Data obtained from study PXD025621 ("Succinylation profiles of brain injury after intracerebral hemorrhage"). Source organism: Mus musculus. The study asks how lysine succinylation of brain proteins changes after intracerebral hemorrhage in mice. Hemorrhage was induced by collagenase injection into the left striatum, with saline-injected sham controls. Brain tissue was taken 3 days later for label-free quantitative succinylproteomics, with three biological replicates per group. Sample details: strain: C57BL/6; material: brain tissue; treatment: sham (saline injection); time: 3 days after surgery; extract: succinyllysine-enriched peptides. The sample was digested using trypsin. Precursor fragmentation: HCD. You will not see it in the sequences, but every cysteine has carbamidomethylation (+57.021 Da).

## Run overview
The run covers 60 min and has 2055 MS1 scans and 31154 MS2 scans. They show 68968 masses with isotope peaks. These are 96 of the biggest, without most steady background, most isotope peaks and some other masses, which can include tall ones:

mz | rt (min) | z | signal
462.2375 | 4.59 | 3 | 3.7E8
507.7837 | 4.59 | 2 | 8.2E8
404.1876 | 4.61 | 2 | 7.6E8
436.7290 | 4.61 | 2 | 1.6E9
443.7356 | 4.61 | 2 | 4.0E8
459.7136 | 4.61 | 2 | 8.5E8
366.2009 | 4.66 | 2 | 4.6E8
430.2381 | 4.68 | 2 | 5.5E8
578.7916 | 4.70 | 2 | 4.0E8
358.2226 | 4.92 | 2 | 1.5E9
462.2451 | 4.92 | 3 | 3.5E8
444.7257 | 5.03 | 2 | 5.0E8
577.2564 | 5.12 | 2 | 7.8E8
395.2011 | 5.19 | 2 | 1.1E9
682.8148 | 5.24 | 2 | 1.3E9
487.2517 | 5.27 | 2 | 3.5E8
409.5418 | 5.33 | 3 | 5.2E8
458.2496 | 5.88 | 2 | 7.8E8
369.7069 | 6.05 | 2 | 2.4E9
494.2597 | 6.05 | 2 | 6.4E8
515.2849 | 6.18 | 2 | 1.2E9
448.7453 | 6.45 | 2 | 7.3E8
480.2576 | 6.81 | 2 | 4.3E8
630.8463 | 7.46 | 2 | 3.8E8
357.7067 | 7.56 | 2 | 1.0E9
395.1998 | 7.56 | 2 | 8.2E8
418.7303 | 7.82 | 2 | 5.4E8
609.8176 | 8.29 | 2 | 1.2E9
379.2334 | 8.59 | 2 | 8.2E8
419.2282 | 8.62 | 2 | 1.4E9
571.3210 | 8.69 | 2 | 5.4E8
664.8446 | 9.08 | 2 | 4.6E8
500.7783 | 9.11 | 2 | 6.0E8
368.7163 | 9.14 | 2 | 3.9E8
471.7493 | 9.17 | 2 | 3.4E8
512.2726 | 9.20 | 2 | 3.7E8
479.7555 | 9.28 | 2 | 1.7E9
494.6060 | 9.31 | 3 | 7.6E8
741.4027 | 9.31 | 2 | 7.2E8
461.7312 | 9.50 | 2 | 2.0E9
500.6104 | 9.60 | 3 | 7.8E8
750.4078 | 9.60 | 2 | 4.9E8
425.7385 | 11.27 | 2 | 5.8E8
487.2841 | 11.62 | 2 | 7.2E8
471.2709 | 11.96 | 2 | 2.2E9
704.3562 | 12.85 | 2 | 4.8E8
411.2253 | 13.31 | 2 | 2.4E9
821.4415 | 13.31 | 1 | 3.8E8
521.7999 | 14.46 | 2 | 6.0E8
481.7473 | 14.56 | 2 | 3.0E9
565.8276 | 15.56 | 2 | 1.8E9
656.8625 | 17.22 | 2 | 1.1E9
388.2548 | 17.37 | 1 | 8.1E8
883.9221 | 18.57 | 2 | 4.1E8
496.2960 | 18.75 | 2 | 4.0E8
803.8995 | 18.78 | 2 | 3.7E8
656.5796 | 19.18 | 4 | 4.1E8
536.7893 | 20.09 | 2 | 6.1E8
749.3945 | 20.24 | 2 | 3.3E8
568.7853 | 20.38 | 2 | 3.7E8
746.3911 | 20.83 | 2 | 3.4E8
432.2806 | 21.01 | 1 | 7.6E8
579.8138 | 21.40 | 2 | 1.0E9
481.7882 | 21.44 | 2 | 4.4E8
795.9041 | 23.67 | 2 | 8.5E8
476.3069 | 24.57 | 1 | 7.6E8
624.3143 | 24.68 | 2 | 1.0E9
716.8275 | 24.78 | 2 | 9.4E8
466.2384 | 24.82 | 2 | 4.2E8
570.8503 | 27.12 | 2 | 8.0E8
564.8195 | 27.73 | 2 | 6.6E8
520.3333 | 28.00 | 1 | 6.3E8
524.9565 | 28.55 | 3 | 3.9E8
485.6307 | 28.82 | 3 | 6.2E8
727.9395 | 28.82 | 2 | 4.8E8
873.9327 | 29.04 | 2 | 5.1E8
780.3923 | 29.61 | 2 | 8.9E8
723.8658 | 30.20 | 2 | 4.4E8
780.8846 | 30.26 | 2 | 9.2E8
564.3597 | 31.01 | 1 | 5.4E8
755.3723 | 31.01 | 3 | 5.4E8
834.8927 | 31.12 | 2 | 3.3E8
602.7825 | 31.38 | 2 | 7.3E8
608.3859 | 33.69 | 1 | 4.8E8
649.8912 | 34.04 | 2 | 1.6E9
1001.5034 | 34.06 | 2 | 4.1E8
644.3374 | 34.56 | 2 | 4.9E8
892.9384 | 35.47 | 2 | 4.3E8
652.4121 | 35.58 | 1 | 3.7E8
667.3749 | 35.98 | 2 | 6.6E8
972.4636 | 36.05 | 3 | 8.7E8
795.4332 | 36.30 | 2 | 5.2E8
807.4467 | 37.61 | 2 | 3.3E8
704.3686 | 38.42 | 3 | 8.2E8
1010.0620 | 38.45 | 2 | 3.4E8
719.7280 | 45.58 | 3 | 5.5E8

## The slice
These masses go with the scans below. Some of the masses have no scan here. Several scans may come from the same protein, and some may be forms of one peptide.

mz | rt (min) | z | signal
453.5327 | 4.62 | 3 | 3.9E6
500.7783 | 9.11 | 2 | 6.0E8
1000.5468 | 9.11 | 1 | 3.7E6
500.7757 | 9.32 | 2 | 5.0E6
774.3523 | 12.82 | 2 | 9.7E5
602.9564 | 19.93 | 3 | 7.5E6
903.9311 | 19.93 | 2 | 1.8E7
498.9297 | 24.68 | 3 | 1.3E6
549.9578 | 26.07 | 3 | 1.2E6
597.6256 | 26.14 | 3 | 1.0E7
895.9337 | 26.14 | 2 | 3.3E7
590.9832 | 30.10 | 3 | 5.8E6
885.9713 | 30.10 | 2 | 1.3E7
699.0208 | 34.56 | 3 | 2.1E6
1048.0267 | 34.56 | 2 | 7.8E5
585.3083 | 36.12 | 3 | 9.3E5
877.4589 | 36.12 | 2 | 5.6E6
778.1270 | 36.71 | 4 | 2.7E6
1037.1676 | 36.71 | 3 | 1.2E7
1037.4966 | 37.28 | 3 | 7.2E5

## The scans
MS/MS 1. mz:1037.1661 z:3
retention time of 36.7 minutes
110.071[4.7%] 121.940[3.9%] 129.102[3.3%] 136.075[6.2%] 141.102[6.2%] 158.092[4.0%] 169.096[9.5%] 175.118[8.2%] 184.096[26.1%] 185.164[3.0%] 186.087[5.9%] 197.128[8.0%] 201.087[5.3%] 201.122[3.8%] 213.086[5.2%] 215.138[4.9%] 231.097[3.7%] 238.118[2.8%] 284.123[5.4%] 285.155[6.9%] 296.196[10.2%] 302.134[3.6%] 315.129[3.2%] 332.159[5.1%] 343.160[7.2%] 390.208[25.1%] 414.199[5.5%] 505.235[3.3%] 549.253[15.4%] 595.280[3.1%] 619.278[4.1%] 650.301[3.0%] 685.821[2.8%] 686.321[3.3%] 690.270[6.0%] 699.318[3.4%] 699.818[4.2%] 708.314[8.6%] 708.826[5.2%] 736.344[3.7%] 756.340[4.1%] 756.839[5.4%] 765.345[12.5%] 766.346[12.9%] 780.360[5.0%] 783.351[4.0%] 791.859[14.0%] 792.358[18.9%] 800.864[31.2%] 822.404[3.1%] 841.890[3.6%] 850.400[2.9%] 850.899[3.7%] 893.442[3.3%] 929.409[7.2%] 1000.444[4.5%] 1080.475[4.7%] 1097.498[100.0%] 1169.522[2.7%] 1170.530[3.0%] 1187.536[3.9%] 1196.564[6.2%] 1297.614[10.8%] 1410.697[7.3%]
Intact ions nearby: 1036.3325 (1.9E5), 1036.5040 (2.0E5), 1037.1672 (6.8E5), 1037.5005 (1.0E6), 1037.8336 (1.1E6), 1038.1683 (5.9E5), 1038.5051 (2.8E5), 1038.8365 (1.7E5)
Labelled peaks: 175.118 y1 +R | 390.208 y3 +SQ | 505.235 y4 +D | 619.278 y5 +N | 766.346 y6 +F | 929.409 y7 +Y | 1000.444 y8 +A | 1097.498 y9 +P | 549.253 y9++ | 1196.564 y10 +V | 1297.614 y11 +T | 1410.697 y12 +I | 231.097 b2 +ET | 302.134 b3 +A | 1187.536 b11 | 765.345 b13++ +K[+100.0160]N | 800.864 b14++ +A | 850.400 b15++ +V | 158.092 y1-NH3 | 1080.475 y9-NH3 | 213.086 b2-H2O | 284.123 b3-H2O | 690.270 b6-H2O | 1169.522 b11-H2O | 699.318 b12-H2O++ | 756.340 b13-H2O++ | 791.859 b14-H2O++ | 792.358 b14-NH3++ | 841.890 b15-NH3++ | 141.102 internal PA-CO | 169.096 internal PA | 186.087 internal NA | 197.128 internal VP | 201.087 internal AE | 201.122 internal TV | 215.138 internal IT | 285.155 internal NAV | 315.129 internal AEN | 332.159 internal PAY | 343.160 internal K[+100.0160]N | 414.199 internal AK[+100.0160]N | 110.071 immonium H | 136.075 immonium Y | 699.818 b12-H2O++ isotope | 756.839 b13-H2O++ isotope | 850.899 b15++ isotope | 1170.530 b11-H2O isotope
Best match: ETAENYLGHTAK[+100.0160]NAVITVPAYFNDSQR
P(correct): 99%
Protein: Stress-70 protein, mitochondrial (Hspa9, P38647)

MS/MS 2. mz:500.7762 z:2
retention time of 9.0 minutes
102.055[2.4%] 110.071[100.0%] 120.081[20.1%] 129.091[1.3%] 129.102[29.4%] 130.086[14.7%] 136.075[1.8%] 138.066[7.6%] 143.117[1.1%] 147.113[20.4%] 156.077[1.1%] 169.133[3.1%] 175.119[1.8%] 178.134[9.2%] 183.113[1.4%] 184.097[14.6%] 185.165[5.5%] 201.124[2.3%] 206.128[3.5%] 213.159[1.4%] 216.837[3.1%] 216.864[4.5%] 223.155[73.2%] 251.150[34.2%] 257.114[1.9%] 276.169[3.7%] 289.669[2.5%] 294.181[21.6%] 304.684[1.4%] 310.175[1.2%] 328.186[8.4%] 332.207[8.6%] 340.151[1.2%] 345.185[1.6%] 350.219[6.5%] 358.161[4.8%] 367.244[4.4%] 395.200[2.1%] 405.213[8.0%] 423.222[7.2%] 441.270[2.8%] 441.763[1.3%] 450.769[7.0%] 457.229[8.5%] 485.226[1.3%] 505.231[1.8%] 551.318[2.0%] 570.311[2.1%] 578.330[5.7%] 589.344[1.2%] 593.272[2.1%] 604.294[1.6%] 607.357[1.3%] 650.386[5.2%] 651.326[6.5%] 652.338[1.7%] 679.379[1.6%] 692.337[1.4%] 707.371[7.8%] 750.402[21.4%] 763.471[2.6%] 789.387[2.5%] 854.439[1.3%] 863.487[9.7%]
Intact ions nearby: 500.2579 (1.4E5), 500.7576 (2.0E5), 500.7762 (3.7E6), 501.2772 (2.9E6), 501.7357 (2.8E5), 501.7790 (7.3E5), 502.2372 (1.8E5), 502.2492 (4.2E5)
Labelled peaks: 147.113 y1 +K | 294.181 y2 +F | 423.222 y3 +E | 750.402 y5 +VK[+100.0160] | 863.487 y6 +I | 251.150 b2 +HI | 350.219 b3 +V | 578.330 b4 +K[+100.0160] | 289.669 b4++ | 707.371 b5 +E | 854.439 b6 +F | 129.102 y1-H2O | 130.086 y1-NH3 | 276.169 y2-H2O | 405.213 y3-H2O | 332.207 b3-H2O | 345.185 b5-H2O++ | 223.155 a2 | 679.379 a5 | 185.165 internal IV-CO | 213.159 internal IV | 328.186 internal VK[+100.0160] | 340.151 internal K[+100.0160]E-H2O | 358.161 internal K[+100.0160]E | 441.270 internal IVK[+100.0160] | 457.229 internal VK[+100.0160]E | 505.231 internal K[+100.0160]EF | 570.311 internal IVK[+100.0160]E | 604.294 internal VK[+100.0160]EF | 102.055 immonium E | 110.071 immonium H | 120.081 immonium F
Best match: HIVK[+100.0160]EFK
P(correct): 99%
Protein: Stress-70 protein, mitochondrial (Hspa9, P38647)

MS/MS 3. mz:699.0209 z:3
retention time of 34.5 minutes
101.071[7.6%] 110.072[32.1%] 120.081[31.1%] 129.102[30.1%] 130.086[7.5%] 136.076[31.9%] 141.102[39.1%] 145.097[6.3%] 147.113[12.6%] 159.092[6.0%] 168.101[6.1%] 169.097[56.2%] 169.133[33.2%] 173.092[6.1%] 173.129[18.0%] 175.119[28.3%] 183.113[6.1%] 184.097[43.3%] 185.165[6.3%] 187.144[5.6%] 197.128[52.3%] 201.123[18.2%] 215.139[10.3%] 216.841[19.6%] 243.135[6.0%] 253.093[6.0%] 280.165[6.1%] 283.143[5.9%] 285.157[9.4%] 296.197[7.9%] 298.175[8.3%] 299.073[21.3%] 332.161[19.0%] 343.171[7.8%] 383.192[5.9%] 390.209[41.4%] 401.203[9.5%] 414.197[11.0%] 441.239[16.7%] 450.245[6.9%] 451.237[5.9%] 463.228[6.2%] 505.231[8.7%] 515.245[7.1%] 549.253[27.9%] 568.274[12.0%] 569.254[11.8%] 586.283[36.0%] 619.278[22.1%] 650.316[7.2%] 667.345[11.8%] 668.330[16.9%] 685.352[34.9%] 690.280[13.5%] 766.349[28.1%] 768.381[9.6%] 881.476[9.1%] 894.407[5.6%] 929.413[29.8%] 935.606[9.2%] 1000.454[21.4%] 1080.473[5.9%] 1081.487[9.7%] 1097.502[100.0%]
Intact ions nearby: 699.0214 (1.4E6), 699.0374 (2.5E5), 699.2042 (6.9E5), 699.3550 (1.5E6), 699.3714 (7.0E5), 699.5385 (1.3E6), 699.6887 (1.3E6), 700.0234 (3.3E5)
Against scan 1, this peptide measures about 1014.44 Da lighter. Recurring here: scan 1's y3, y4, y5, y6, y7, y8, y9 and y9++.
Labelled peaks: 175.119 y1 +R | 390.209 y3 +SQ | 505.231 y4 +D | 619.278 y5 +N | 766.349 y6 +F | 929.413 y7 +Y | 1000.454 y8 +A | 1097.502 y9 +P | 549.253 y9++ | 173.092 b2 +TA | 401.203 b3 +K[+100.0160] | 515.245 b4 +N | 586.283 b5 +A | 685.352 b6 +V | 450.245 b8++ +IT | 1080.473 y9-NH3 | 383.192 b3-H2O | 568.274 b5-H2O | 569.254 b5-NH3 | 667.345 b6-H2O | 668.330 b6-NH3 | 881.476 b8-H2O | 441.239 b8-H2O++ | 145.097 a2 | 141.102 internal PA-CO | 169.097 internal PA | 169.133 internal VP-CO | 173.129 internal TV-CO | 183.113 internal TV-H2O | 187.144 internal IT-CO | 197.128 internal VP | 201.123 internal TV | 215.139 internal IT | 280.165 internal TVP-H2O | 285.157 internal NAV | 298.175 internal TVP | 332.161 internal PAY | 414.197 internal AK[+100.0160]N | 101.071 immonium Q | 120.081 immonium F | 136.076 immonium Y
Best match: TAK[+100.0160]NAVITVPAYFNDSQR
P(correct): 90%
Protein: Stress-70 protein, mitochondrial (Hspa9, P38647)

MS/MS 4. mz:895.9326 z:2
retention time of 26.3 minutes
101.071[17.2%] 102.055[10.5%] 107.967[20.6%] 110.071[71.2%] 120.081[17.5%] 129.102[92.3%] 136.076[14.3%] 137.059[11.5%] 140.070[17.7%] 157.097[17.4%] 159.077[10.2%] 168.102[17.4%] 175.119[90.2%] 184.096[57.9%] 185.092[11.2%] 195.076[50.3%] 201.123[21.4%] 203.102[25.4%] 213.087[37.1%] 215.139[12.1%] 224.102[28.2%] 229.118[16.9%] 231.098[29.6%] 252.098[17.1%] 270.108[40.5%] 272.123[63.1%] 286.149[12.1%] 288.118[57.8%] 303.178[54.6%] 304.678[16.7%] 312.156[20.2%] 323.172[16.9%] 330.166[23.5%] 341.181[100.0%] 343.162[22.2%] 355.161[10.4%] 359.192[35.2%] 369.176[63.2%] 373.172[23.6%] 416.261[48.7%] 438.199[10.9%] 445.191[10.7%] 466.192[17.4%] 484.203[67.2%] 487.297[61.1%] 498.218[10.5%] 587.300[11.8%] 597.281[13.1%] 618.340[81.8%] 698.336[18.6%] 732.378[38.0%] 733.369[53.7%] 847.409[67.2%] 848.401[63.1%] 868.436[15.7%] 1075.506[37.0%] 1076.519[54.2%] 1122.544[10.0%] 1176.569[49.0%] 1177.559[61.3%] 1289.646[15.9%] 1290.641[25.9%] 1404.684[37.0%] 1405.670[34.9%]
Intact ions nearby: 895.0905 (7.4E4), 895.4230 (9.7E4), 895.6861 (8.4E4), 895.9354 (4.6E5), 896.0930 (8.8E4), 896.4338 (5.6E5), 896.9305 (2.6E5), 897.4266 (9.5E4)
Labelled peaks: 175.119 y1 +R | 303.178 y2 +Q | 416.261 y3 +L | 487.297 y4 +A | 618.340 y5 +M | 732.378 y6 +N | 847.409 y7 +D | 1075.506 y8 +K[+100.0160] | 1176.569 y9 +T | 1289.646 y10 +L | 1404.684 y11 +D | 231.098 b2 +ET | 288.118 b3 +G | 286.149 y2-NH3 | 213.087 b2-H2O | 270.108 b3-H2O | 369.176 b4-H2O | 484.203 b5-H2O | 597.281 b6-H2O | 698.336 b7-H2O | 102.055 a1 | 203.102 a2 | 129.102 internal GV-CO | 157.097 internal GV | 159.077 internal TG | 201.123 internal DL-CO | 215.139 internal LT | 229.118 internal DL | 272.123 internal GVD | 312.156 internal TK[+100.0160]-H2O | 330.166 internal TK[+100.0160] | 373.172 internal TGVD | 445.191 internal TK[+100.0160]D | 101.071 immonium Q
Best match: ETGVDLTK[+100.0160]DNMALQR
P(correct): 99%
Protein: Stress-70 protein, mitochondrial (Hspa9, P38647)

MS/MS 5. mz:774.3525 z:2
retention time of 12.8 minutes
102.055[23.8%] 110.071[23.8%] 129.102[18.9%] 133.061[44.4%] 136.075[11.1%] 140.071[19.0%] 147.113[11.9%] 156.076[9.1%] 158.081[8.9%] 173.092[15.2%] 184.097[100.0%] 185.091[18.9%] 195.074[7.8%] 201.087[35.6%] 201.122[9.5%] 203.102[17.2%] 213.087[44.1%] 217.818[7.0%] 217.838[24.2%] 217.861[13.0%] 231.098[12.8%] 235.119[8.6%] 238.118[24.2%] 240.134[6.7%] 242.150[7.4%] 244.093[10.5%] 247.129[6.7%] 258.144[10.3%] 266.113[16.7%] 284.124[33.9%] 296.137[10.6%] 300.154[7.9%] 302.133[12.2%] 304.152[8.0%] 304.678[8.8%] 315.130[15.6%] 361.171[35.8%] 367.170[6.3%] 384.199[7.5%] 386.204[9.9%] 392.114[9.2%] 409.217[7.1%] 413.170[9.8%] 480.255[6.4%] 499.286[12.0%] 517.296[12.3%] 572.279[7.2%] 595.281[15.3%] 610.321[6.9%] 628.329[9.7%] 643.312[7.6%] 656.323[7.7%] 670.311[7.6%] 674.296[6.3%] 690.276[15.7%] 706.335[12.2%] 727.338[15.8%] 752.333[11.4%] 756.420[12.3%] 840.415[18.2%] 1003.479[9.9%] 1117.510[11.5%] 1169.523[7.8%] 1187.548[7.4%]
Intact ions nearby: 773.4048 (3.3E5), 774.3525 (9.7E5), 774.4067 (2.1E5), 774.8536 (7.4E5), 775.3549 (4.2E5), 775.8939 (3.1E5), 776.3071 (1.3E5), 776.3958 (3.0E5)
Compared with scan 1, the neutral mass is about 1561.79 Da lighter. Recurring here: that scan's b2, b3 and b11.
Labelled peaks: 133.061 y1 +N | 361.171 y2 +K[+100.0160] | 670.311 y5 +HTA | 727.338 y6 +G | 840.415 y7 +L | 1003.479 y8 +Y | 1117.510 y9 +N | 231.098 b2 +ET | 302.133 b3 +A | 1187.548 b11 | 213.087 b2-H2O | 284.124 b3-H2O | 413.170 b4-H2O | 690.276 b6-H2O | 1169.523 b11-H2O | 102.055 a1 | 203.102 a2 | 296.137 internal GHT | 315.130 internal AEN | 367.170 internal GHTA | 409.217 internal LGHT | 110.071 immonium H | 136.075 immonium Y
Best match: ETAENYLGHTAK[+100.0160]N
P(correct): 90%
Protein: Stress-70 protein, mitochondrial (Hspa9, P38647)

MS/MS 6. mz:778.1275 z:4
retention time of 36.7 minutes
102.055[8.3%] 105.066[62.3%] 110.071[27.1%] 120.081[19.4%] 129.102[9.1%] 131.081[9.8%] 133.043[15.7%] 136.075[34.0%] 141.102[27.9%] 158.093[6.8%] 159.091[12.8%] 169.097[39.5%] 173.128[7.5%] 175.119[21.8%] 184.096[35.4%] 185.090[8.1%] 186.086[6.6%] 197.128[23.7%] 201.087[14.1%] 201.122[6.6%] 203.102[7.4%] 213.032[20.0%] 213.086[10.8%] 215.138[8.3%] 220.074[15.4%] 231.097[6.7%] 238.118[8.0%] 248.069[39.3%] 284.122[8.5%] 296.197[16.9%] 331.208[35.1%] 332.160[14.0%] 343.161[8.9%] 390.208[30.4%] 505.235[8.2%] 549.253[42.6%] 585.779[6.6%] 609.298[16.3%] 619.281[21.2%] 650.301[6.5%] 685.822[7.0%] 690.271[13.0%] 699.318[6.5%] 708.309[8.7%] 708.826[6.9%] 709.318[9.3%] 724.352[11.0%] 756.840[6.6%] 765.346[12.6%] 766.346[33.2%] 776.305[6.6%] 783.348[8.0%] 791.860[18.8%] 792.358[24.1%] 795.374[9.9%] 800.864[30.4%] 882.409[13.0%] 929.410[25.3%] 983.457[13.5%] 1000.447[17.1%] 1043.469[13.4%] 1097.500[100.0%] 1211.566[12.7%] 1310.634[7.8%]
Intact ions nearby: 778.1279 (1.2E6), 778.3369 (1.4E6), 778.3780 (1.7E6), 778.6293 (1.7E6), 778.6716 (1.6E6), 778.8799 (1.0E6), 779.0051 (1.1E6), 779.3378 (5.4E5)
The same neutral mass as scan 1, in a different charge state and at about the same time. Recurring here: that scan's y3, y4, y5, y6, y7, y8, y9 and y9++.
Labelled peaks: 175.119 y1 +R | 390.208 y3 +SQ | 505.235 y4 +D | 619.281 y5 +N | 766.346 y6 +F | 929.410 y7 +Y | 1000.447 y8 +A | 1097.500 y9 +P | 549.253 y9++ | 231.097 b2 +ET | 765.346 b13++ | 800.864 b14++ +A | 158.093 y1-NH3 | 213.086 b2-H2O | 284.122 b3-H2O | 690.271 b6-H2O | 699.318 b12-H2O++ | 791.860 b14-H2O++ | 792.358 b14-NH3++ | 102.055 a1 | 203.102 a2 | 141.102 internal PA-CO | 169.097 internal PA | 173.128 internal TV-CO | 186.086 internal NA | 197.128 internal VP | 201.087 internal AE | 201.122 internal TV | 215.138 internal IT | 332.160 internal PAY | 343.161 internal K[+100.0160]N | 110.071 immonium H | 120.081 immonium F | 136.075 immonium Y
Best match: ETAENYLGHTAK[+100.0160]NAVITVPAYFNDSQR
P(correct): 90%
Protein: Stress-70 protein, mitochondrial (Hspa9, P38647)
Probably co-isolated: SCCDYSLHVDITSWYDGVR, charge 3, m/z 778.34; its peaks: 248.069 b2 | 331.208 y3 | 609.298 y5 | 795.374 y6 | 882.409 y7 | 983.457 y8 | 1211.566 y10 | 1310.634 y11

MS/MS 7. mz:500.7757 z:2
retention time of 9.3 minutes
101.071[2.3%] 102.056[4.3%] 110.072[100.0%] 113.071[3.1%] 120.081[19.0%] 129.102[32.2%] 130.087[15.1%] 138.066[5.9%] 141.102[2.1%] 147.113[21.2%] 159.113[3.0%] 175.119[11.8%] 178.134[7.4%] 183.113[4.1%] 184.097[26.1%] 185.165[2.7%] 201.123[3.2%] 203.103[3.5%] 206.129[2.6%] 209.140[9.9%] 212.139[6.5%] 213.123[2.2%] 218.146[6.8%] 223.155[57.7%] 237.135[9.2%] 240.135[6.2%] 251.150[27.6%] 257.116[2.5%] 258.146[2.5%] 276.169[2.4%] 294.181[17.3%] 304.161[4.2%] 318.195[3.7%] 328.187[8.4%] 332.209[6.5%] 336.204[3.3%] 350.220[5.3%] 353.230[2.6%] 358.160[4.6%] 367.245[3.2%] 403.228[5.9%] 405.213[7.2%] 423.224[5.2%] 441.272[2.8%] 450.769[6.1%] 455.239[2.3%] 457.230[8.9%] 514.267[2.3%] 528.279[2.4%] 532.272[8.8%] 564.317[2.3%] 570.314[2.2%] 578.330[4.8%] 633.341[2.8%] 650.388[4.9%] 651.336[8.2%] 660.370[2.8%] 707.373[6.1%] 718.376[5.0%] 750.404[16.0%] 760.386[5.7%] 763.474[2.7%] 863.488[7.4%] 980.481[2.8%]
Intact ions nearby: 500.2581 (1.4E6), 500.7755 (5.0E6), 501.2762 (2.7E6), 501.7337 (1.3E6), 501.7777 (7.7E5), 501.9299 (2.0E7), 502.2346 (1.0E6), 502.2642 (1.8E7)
The same precursor as scan 2 and at about the same time. Shared peaks include scan 2's b3, b4, b5, y1, y2, y3, y5 and y6.
Labelled peaks: 147.113 y1 +K | 294.181 y2 +F | 423.224 y3 +E | 651.336 y4 +K[+100.0160] | 750.404 y5 +V | 863.488 y6 +I | 251.150 b2 +HI | 350.220 b3 +V | 578.330 b4 +K[+100.0160] | 707.373 b5 +E | 129.102 y1-H2O | 130.087 y1-NH3 | 276.169 y2-H2O | 405.213 y3-H2O | 332.209 b3-H2O | 223.155 a2 | 328.187 internal VK[+100.0160] | 358.160 internal K[+100.0160]E | 441.272 internal IVK[+100.0160] | 457.230 internal VK[+100.0160]E | 570.314 internal IVK[+100.0160]E | 102.056 immonium E | 110.072 immonium H | 120.081 immonium F
Best match: HIVK[+100.0160]EFK
P(correct): 99%
Protein: Stress-70 protein, mitochondrial (Hspa9, P38647)

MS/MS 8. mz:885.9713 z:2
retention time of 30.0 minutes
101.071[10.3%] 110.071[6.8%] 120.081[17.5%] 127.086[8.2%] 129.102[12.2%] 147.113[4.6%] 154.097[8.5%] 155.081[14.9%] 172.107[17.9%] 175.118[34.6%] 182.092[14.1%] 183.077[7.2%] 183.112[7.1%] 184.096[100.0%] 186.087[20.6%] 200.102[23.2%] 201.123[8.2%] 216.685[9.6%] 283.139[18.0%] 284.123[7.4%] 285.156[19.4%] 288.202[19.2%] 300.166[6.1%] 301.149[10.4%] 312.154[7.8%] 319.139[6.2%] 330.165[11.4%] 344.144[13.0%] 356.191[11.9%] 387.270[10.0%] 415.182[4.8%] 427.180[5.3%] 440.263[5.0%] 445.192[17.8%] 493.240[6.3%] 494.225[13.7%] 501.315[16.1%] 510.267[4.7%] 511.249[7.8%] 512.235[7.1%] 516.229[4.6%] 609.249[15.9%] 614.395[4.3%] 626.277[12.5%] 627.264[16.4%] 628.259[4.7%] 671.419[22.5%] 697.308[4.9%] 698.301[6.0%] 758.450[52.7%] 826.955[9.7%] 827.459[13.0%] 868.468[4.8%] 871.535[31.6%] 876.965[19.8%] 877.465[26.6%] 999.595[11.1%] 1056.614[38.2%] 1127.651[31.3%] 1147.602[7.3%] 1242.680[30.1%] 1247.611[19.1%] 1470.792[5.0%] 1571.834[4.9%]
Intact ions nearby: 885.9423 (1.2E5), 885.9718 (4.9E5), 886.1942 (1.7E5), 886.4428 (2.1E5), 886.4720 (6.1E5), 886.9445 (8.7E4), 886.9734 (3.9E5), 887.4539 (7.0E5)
Labelled peaks: 175.118 y1 +R | 288.202 y2 +L | 387.270 y3 +V | 501.315 y4 +N | 614.395 y5 +L | 671.419 y6 +G | 758.450 y7 +S | 871.535 y8 +I | 999.595 y9 +Q | 1056.614 y10 +G | 1127.651 y11 +A | 1242.680 y12 +D | 1470.792 y13 +K[+100.0160] | 1571.834 y14 +T | 200.102 b2 +QA | 301.149 b3 +T | 182.092 b2-H2O | 183.077 b2-NH3 | 283.139 b3-H2O | 284.123 b3-NH3 | 511.249 b4-H2O | 512.235 b4-NH3 | 626.277 b5-H2O | 627.264 b5-NH3 | 697.308 b6-H2O | 698.301 b6-NH3 | 101.071 a1 | 172.107 a2 | 876.965 prec-H2O++ | 183.112 internal IS-H2O | 186.087 internal GQ | 201.123 internal IS | 285.156 internal GLN | 312.154 internal TK[+100.0160]-H2O | 330.165 internal TK[+100.0160] | 344.144 internal K[+100.0160]D | 415.182 internal K[+100.0160]DA | 427.180 internal TK[+100.0160]D-H2O | 445.192 internal TK[+100.0160]D | 516.229 internal ATK[+100.0160]D | 877.465 prec-H2O++ isotope
Best match: QATK[+100.0160]DAGQISGLNVLR
P(correct): 99%
Protein: Stress-70 protein, mitochondrial (Hspa9, P38647)

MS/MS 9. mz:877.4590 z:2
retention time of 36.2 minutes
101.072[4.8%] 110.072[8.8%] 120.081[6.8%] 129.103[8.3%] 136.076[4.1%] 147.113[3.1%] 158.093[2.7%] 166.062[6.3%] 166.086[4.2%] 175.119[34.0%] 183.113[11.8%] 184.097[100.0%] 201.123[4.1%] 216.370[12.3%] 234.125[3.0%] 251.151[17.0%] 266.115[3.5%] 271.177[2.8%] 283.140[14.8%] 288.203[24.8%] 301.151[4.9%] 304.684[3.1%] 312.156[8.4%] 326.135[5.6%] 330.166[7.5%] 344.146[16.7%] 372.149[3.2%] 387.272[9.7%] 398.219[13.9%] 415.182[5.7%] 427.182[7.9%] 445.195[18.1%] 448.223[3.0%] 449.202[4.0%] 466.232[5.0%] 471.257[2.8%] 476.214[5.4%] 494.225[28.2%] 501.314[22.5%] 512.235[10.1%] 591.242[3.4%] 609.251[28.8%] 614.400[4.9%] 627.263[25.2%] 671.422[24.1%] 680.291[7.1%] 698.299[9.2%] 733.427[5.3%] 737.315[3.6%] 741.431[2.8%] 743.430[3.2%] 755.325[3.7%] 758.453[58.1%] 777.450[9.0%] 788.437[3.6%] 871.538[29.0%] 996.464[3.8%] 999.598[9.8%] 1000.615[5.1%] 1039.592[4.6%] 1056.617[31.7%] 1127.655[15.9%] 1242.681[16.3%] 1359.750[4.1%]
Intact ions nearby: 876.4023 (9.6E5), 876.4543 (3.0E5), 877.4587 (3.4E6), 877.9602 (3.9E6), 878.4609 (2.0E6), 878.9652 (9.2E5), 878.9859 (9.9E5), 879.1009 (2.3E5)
Against scan 8, this peptide measures about 17.02 Da lighter. The peaks in common include that scan's y5, y6, y7, y8, y9, y10, y11 and y12.
Labelled peaks: 175.119 y1 +R | 288.203 y2 +L | 387.272 y3 +V | 501.314 y4 +N | 614.400 y5 +L | 671.422 y6 +G | 758.453 y7 +S | 871.538 y8 +I | 999.598 y9 +Q | 1056.617 y10 +G | 1127.655 y11 +A | 1242.681 y12 +D | 512.235 b4 | 627.263 b5 +D | 698.299 b6 +A | 755.325 b7 +G | 996.464 b9 +QI | 158.093 y1-NH3 | 271.177 y2-NH3 | 741.431 y7-NH3 | 1039.592 y10-NH3 | 266.115 b3-H2O | 494.225 b4-H2O | 609.251 b5-H2O | 680.291 b6-H2O | 737.315 b7-H2O | 183.113 internal IS-H2O | 201.123 internal IS | 312.156 internal TK[+100.0160]-H2O | 330.166 internal TK[+100.0160] | 344.146 internal K[+100.0160]D | 372.149 internal DAGQ | 415.182 internal K[+100.0160]DA | 427.182 internal TK[+100.0160]D-H2O | 445.195 internal TK[+100.0160]D | 101.072 immonium Q
Best match: [-17.0265]-QATK[+100.0160]DAGQISGLNVLR
P(correct): 99%
Protein: Stress-70 protein, mitochondrial (Hspa9, P38647)

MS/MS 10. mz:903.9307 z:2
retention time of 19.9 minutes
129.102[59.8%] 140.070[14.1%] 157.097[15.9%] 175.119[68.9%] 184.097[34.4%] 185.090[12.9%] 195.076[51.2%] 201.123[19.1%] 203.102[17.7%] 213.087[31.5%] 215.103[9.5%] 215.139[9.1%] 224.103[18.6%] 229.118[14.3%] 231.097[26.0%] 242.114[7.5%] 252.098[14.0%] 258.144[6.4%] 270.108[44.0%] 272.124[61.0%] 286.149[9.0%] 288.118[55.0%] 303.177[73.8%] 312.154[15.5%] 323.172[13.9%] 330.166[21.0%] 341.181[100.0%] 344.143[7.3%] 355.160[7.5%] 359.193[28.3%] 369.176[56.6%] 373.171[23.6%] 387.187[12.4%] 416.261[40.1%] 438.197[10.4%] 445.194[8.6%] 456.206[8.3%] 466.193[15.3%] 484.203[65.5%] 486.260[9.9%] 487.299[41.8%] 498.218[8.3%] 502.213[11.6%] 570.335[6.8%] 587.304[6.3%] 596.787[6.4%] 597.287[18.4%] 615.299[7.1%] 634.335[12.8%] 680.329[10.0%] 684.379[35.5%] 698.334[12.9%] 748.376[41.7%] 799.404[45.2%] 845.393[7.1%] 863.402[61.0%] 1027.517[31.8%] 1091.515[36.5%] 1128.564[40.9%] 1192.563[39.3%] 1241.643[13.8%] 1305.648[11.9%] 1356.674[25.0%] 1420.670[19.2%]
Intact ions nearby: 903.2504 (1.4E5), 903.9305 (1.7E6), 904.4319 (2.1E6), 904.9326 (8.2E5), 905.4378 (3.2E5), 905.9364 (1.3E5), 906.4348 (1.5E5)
Relative to scan 4, the neutral mass is about 16.00 Da heavier. Shared peaks include that scan's b2, b3, y1, y2, y3 and y4. Shifted by that mass: scan 4's y5 to 634.335, y6 to 748.376, y7 to 863.402, y8 to 1091.515, y9 to 1192.563.
Labelled peaks: 175.119 y1 +R | 303.177 y2 +Q | 416.261 y3 +L | 487.299 y4 +A | 634.335 y5 +M[+15.9949] | 748.376 y6 +N | 863.402 y7 +D | 1091.515 y8 +K[+100.0160] | 1192.563 y9 +T | 596.787 y9++ | 1305.648 y10 +L | 1420.670 y11 +D | 231.097 b2 +ET | 288.118 b3 +G | 387.187 b4 +V | 502.213 b5 +D | 615.299 b6 +L | 286.149 y2-NH3 | 570.335 y5-CH4SO | 684.379 y6-CH4SO | 799.404 y7-CH4SO | 845.393 y7-H2O | 1027.517 y8-CH4SO | 1128.564 y9-CH4SO | 1241.643 y10-CH4SO | 1356.674 y11-CH4SO | 213.087 b2-H2O | 270.108 b3-H2O | 369.176 b4-H2O | 484.203 b5-H2O | 597.287 b6-H2O | 698.334 b7-H2O | 203.102 a2 | 359.193 a4 | 587.304 a6 | 129.102 internal GV-CO | 157.097 internal GV | 201.123 internal DL-CO | 215.103 internal VD | 215.139 internal LT | 229.118 internal DL | 258.144 internal TGV | 272.124 internal GVD | 312.154 internal TK[+100.0160]-H2O | 330.166 internal TK[+100.0160] | 344.143 internal K[+100.0160]D | 373.171 internal TGVD | 445.194 internal TK[+100.0160]D
Best match: ETGVDLTK[+100.0160]DNM[+15.9949]ALQR
P(correct): 99%
Protein: Stress-70 protein, mitochondrial (Hspa9, P38647)

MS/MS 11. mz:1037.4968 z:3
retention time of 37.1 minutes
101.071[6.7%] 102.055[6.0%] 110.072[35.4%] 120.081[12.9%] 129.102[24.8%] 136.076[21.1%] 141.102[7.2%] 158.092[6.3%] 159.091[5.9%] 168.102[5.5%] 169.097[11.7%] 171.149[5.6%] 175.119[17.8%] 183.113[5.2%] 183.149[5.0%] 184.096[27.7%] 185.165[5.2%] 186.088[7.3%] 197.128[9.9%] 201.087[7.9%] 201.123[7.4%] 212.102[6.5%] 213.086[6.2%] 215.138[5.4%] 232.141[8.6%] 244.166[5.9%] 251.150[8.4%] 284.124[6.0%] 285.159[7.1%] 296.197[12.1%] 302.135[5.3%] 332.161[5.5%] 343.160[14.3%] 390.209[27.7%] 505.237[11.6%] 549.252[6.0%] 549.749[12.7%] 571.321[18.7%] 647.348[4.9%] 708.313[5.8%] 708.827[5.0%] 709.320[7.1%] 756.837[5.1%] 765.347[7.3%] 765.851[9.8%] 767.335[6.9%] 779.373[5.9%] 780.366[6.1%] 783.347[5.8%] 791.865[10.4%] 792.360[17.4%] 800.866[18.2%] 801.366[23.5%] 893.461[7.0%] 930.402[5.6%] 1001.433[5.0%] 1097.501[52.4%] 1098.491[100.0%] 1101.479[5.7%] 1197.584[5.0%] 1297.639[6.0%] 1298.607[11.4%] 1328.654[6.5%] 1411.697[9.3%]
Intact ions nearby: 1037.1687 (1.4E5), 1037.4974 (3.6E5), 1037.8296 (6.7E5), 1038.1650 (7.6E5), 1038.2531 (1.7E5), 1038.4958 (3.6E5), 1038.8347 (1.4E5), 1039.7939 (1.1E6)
Labelled peaks: 175.119 y1 +R | 390.209 y3 +SQ | 505.237 y4 +D | 767.335 y6 +FN[+0.9840] | 930.402 y7 +Y | 1001.433 y8 +A | 1098.491 y9 +P | 549.749 y9++ | 1298.607 y11 +TV | 1411.697 y12 +I | 302.135 b3 +ETA | 765.347 b13++ | 800.866 b14++ +A | 158.092 y1-NH3 | 213.086 b2-H2O | 284.124 b3-H2O | 756.837 b13-NH3++ | 791.865 b14-H2O++ | 792.360 b14-NH3++ | 102.055 a1 | 141.102 internal PA-CO | 169.097 internal PA | 183.113 internal TV-H2O | 186.088 internal NA | 197.128 internal VP | 201.087 internal AE | 201.123 internal TV | 215.138 internal IT | 285.159 internal NAV | 332.161 internal PAY | 343.160 internal K[+100.0160]N | 101.071 immonium Q | 110.072 immonium H | 120.081 immonium F | 136.076 immonium Y | 765.851 b13++ isotope | 801.366 b14++ isotope
Best match: ETAENYLGHTAK[+100.0160]NAVITVPAYFN[+0.9840]DSQR
P(correct): 40%
Protein: Stress-70 protein, mitochondrial (Hspa9, P38647), if the peptide is right

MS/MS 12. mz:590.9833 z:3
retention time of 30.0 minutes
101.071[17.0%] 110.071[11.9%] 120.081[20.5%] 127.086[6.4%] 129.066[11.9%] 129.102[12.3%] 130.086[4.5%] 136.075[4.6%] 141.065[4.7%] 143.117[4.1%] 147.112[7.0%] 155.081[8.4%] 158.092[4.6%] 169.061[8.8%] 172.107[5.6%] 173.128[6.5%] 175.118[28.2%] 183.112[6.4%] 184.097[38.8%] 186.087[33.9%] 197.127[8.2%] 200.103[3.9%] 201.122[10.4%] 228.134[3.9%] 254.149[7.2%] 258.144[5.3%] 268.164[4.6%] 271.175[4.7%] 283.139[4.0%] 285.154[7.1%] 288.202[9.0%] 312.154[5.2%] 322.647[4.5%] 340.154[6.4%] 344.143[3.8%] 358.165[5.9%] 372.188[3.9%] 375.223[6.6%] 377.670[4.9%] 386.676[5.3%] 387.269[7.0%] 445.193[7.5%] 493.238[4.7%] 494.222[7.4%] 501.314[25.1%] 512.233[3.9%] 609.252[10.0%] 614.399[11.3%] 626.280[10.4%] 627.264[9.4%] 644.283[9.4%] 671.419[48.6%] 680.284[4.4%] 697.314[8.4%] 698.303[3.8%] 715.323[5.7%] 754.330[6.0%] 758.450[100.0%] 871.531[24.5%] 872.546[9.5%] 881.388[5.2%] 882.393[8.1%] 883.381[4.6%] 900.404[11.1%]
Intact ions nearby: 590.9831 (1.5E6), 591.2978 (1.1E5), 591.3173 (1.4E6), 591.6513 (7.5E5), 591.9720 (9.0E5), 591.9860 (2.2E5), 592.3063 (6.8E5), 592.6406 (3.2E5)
Same neutral mass as scan 8, at another charge and at about the same time. The peaks in common include that scan's y1, y2, y3, y4, y5, y6, y7 and y8.
Labelled peaks: 175.118 y1 +R | 288.202 y2 +L | 387.269 y3 +V | 501.314 y4 +N | 614.399 y5 +L | 671.419 y6 +G | 758.450 y7 +S | 871.531 y8 +I | 200.103 b2 +QA | 644.283 b5 +TK[+100.0160]D | 322.647 b5++ | 715.323 b6 +A | 358.165 b6++ | 386.676 b7++ +G | 900.404 b8 +Q | 158.092 y1-NH3 | 271.175 y2-NH3 | 283.139 b3-H2O | 512.233 b4-NH3 | 626.280 b5-H2O | 627.264 b5-NH3 | 697.314 b6-H2O | 698.303 b6-NH3 | 754.330 b7-H2O | 377.670 b7-H2O++ | 882.393 b8-H2O | 883.381 b8-NH3 | 101.071 a1 | 172.107 a2 | 129.066 internal AG | 173.128 internal IS-CO | 183.112 internal IS-H2O | 186.087 internal GQ | 201.122 internal IS | 228.134 internal LN | 258.144 internal ISG | 285.154 internal GLN | 344.143 internal K[+100.0160]D | 372.188 internal SGLN | 445.193 internal TK[+100.0160]D
Best match: QATK[+100.0160]DAGQISGLNVLR
P(correct): 99%
Protein: Stress-70 protein, mitochondrial (Hspa9, P38647)

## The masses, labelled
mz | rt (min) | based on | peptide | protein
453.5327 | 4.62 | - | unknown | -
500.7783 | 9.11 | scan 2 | HIVK[+100.0160]EFK | Hspa9
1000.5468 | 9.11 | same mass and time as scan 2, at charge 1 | HIVK[+100.0160]EFK | Hspa9
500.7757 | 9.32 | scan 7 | HIVK[+100.0160]EFK | Hspa9
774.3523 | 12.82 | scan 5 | ETAENYLGHTAK[+100.0160]N | Hspa9
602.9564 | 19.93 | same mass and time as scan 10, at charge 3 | ETGVDLTK[+100.0160]DNM[+15.9949]ALQR | Hspa9
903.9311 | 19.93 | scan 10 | ETGVDLTK[+100.0160]DNM[+15.9949]ALQR | Hspa9
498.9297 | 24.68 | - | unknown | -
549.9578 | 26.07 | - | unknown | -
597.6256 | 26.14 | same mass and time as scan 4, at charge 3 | ETGVDLTK[+100.0160]DNMALQR | Hspa9
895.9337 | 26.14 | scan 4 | ETGVDLTK[+100.0160]DNMALQR | Hspa9
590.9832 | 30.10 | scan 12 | QATK[+100.0160]DAGQISGLNVLR | Hspa9
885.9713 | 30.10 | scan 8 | QATK[+100.0160]DAGQISGLNVLR | Hspa9
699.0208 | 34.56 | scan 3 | TAK[+100.0160]NAVITVPAYFNDSQR | Hspa9
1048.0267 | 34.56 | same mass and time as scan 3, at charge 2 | TAK[+100.0160]NAVITVPAYFNDSQR | Hspa9
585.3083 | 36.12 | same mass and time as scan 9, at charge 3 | [-17.0265]-QATK[+100.0160]DAGQISGLNVLR | Hspa9
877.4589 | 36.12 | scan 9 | [-17.0265]-QATK[+100.0160]DAGQISGLNVLR | Hspa9
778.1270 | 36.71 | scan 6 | ETAENYLGHTAK[+100.0160]NAVITVPAYFNDSQR | Hspa9
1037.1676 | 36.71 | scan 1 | ETAENYLGHTAK[+100.0160]NAVITVPAYFNDSQR | Hspa9
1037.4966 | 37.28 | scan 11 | ETAENYLGHTAK[+100.0160]NAVITVPAYFN[+0.9840]DSQR (only a guess) | Hspa9, if the peptide is right

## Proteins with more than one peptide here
- Scans 1, 2, 3, 4, 5, 6, 7, 8, 9, 10 and 12: 6 peptides of Stress-70 protein, mitochondrial (Hspa9, P38647). These scans cover residues 176-218, 285-291 and 293-307 of its 679 residues. Scan 11 may belong here too.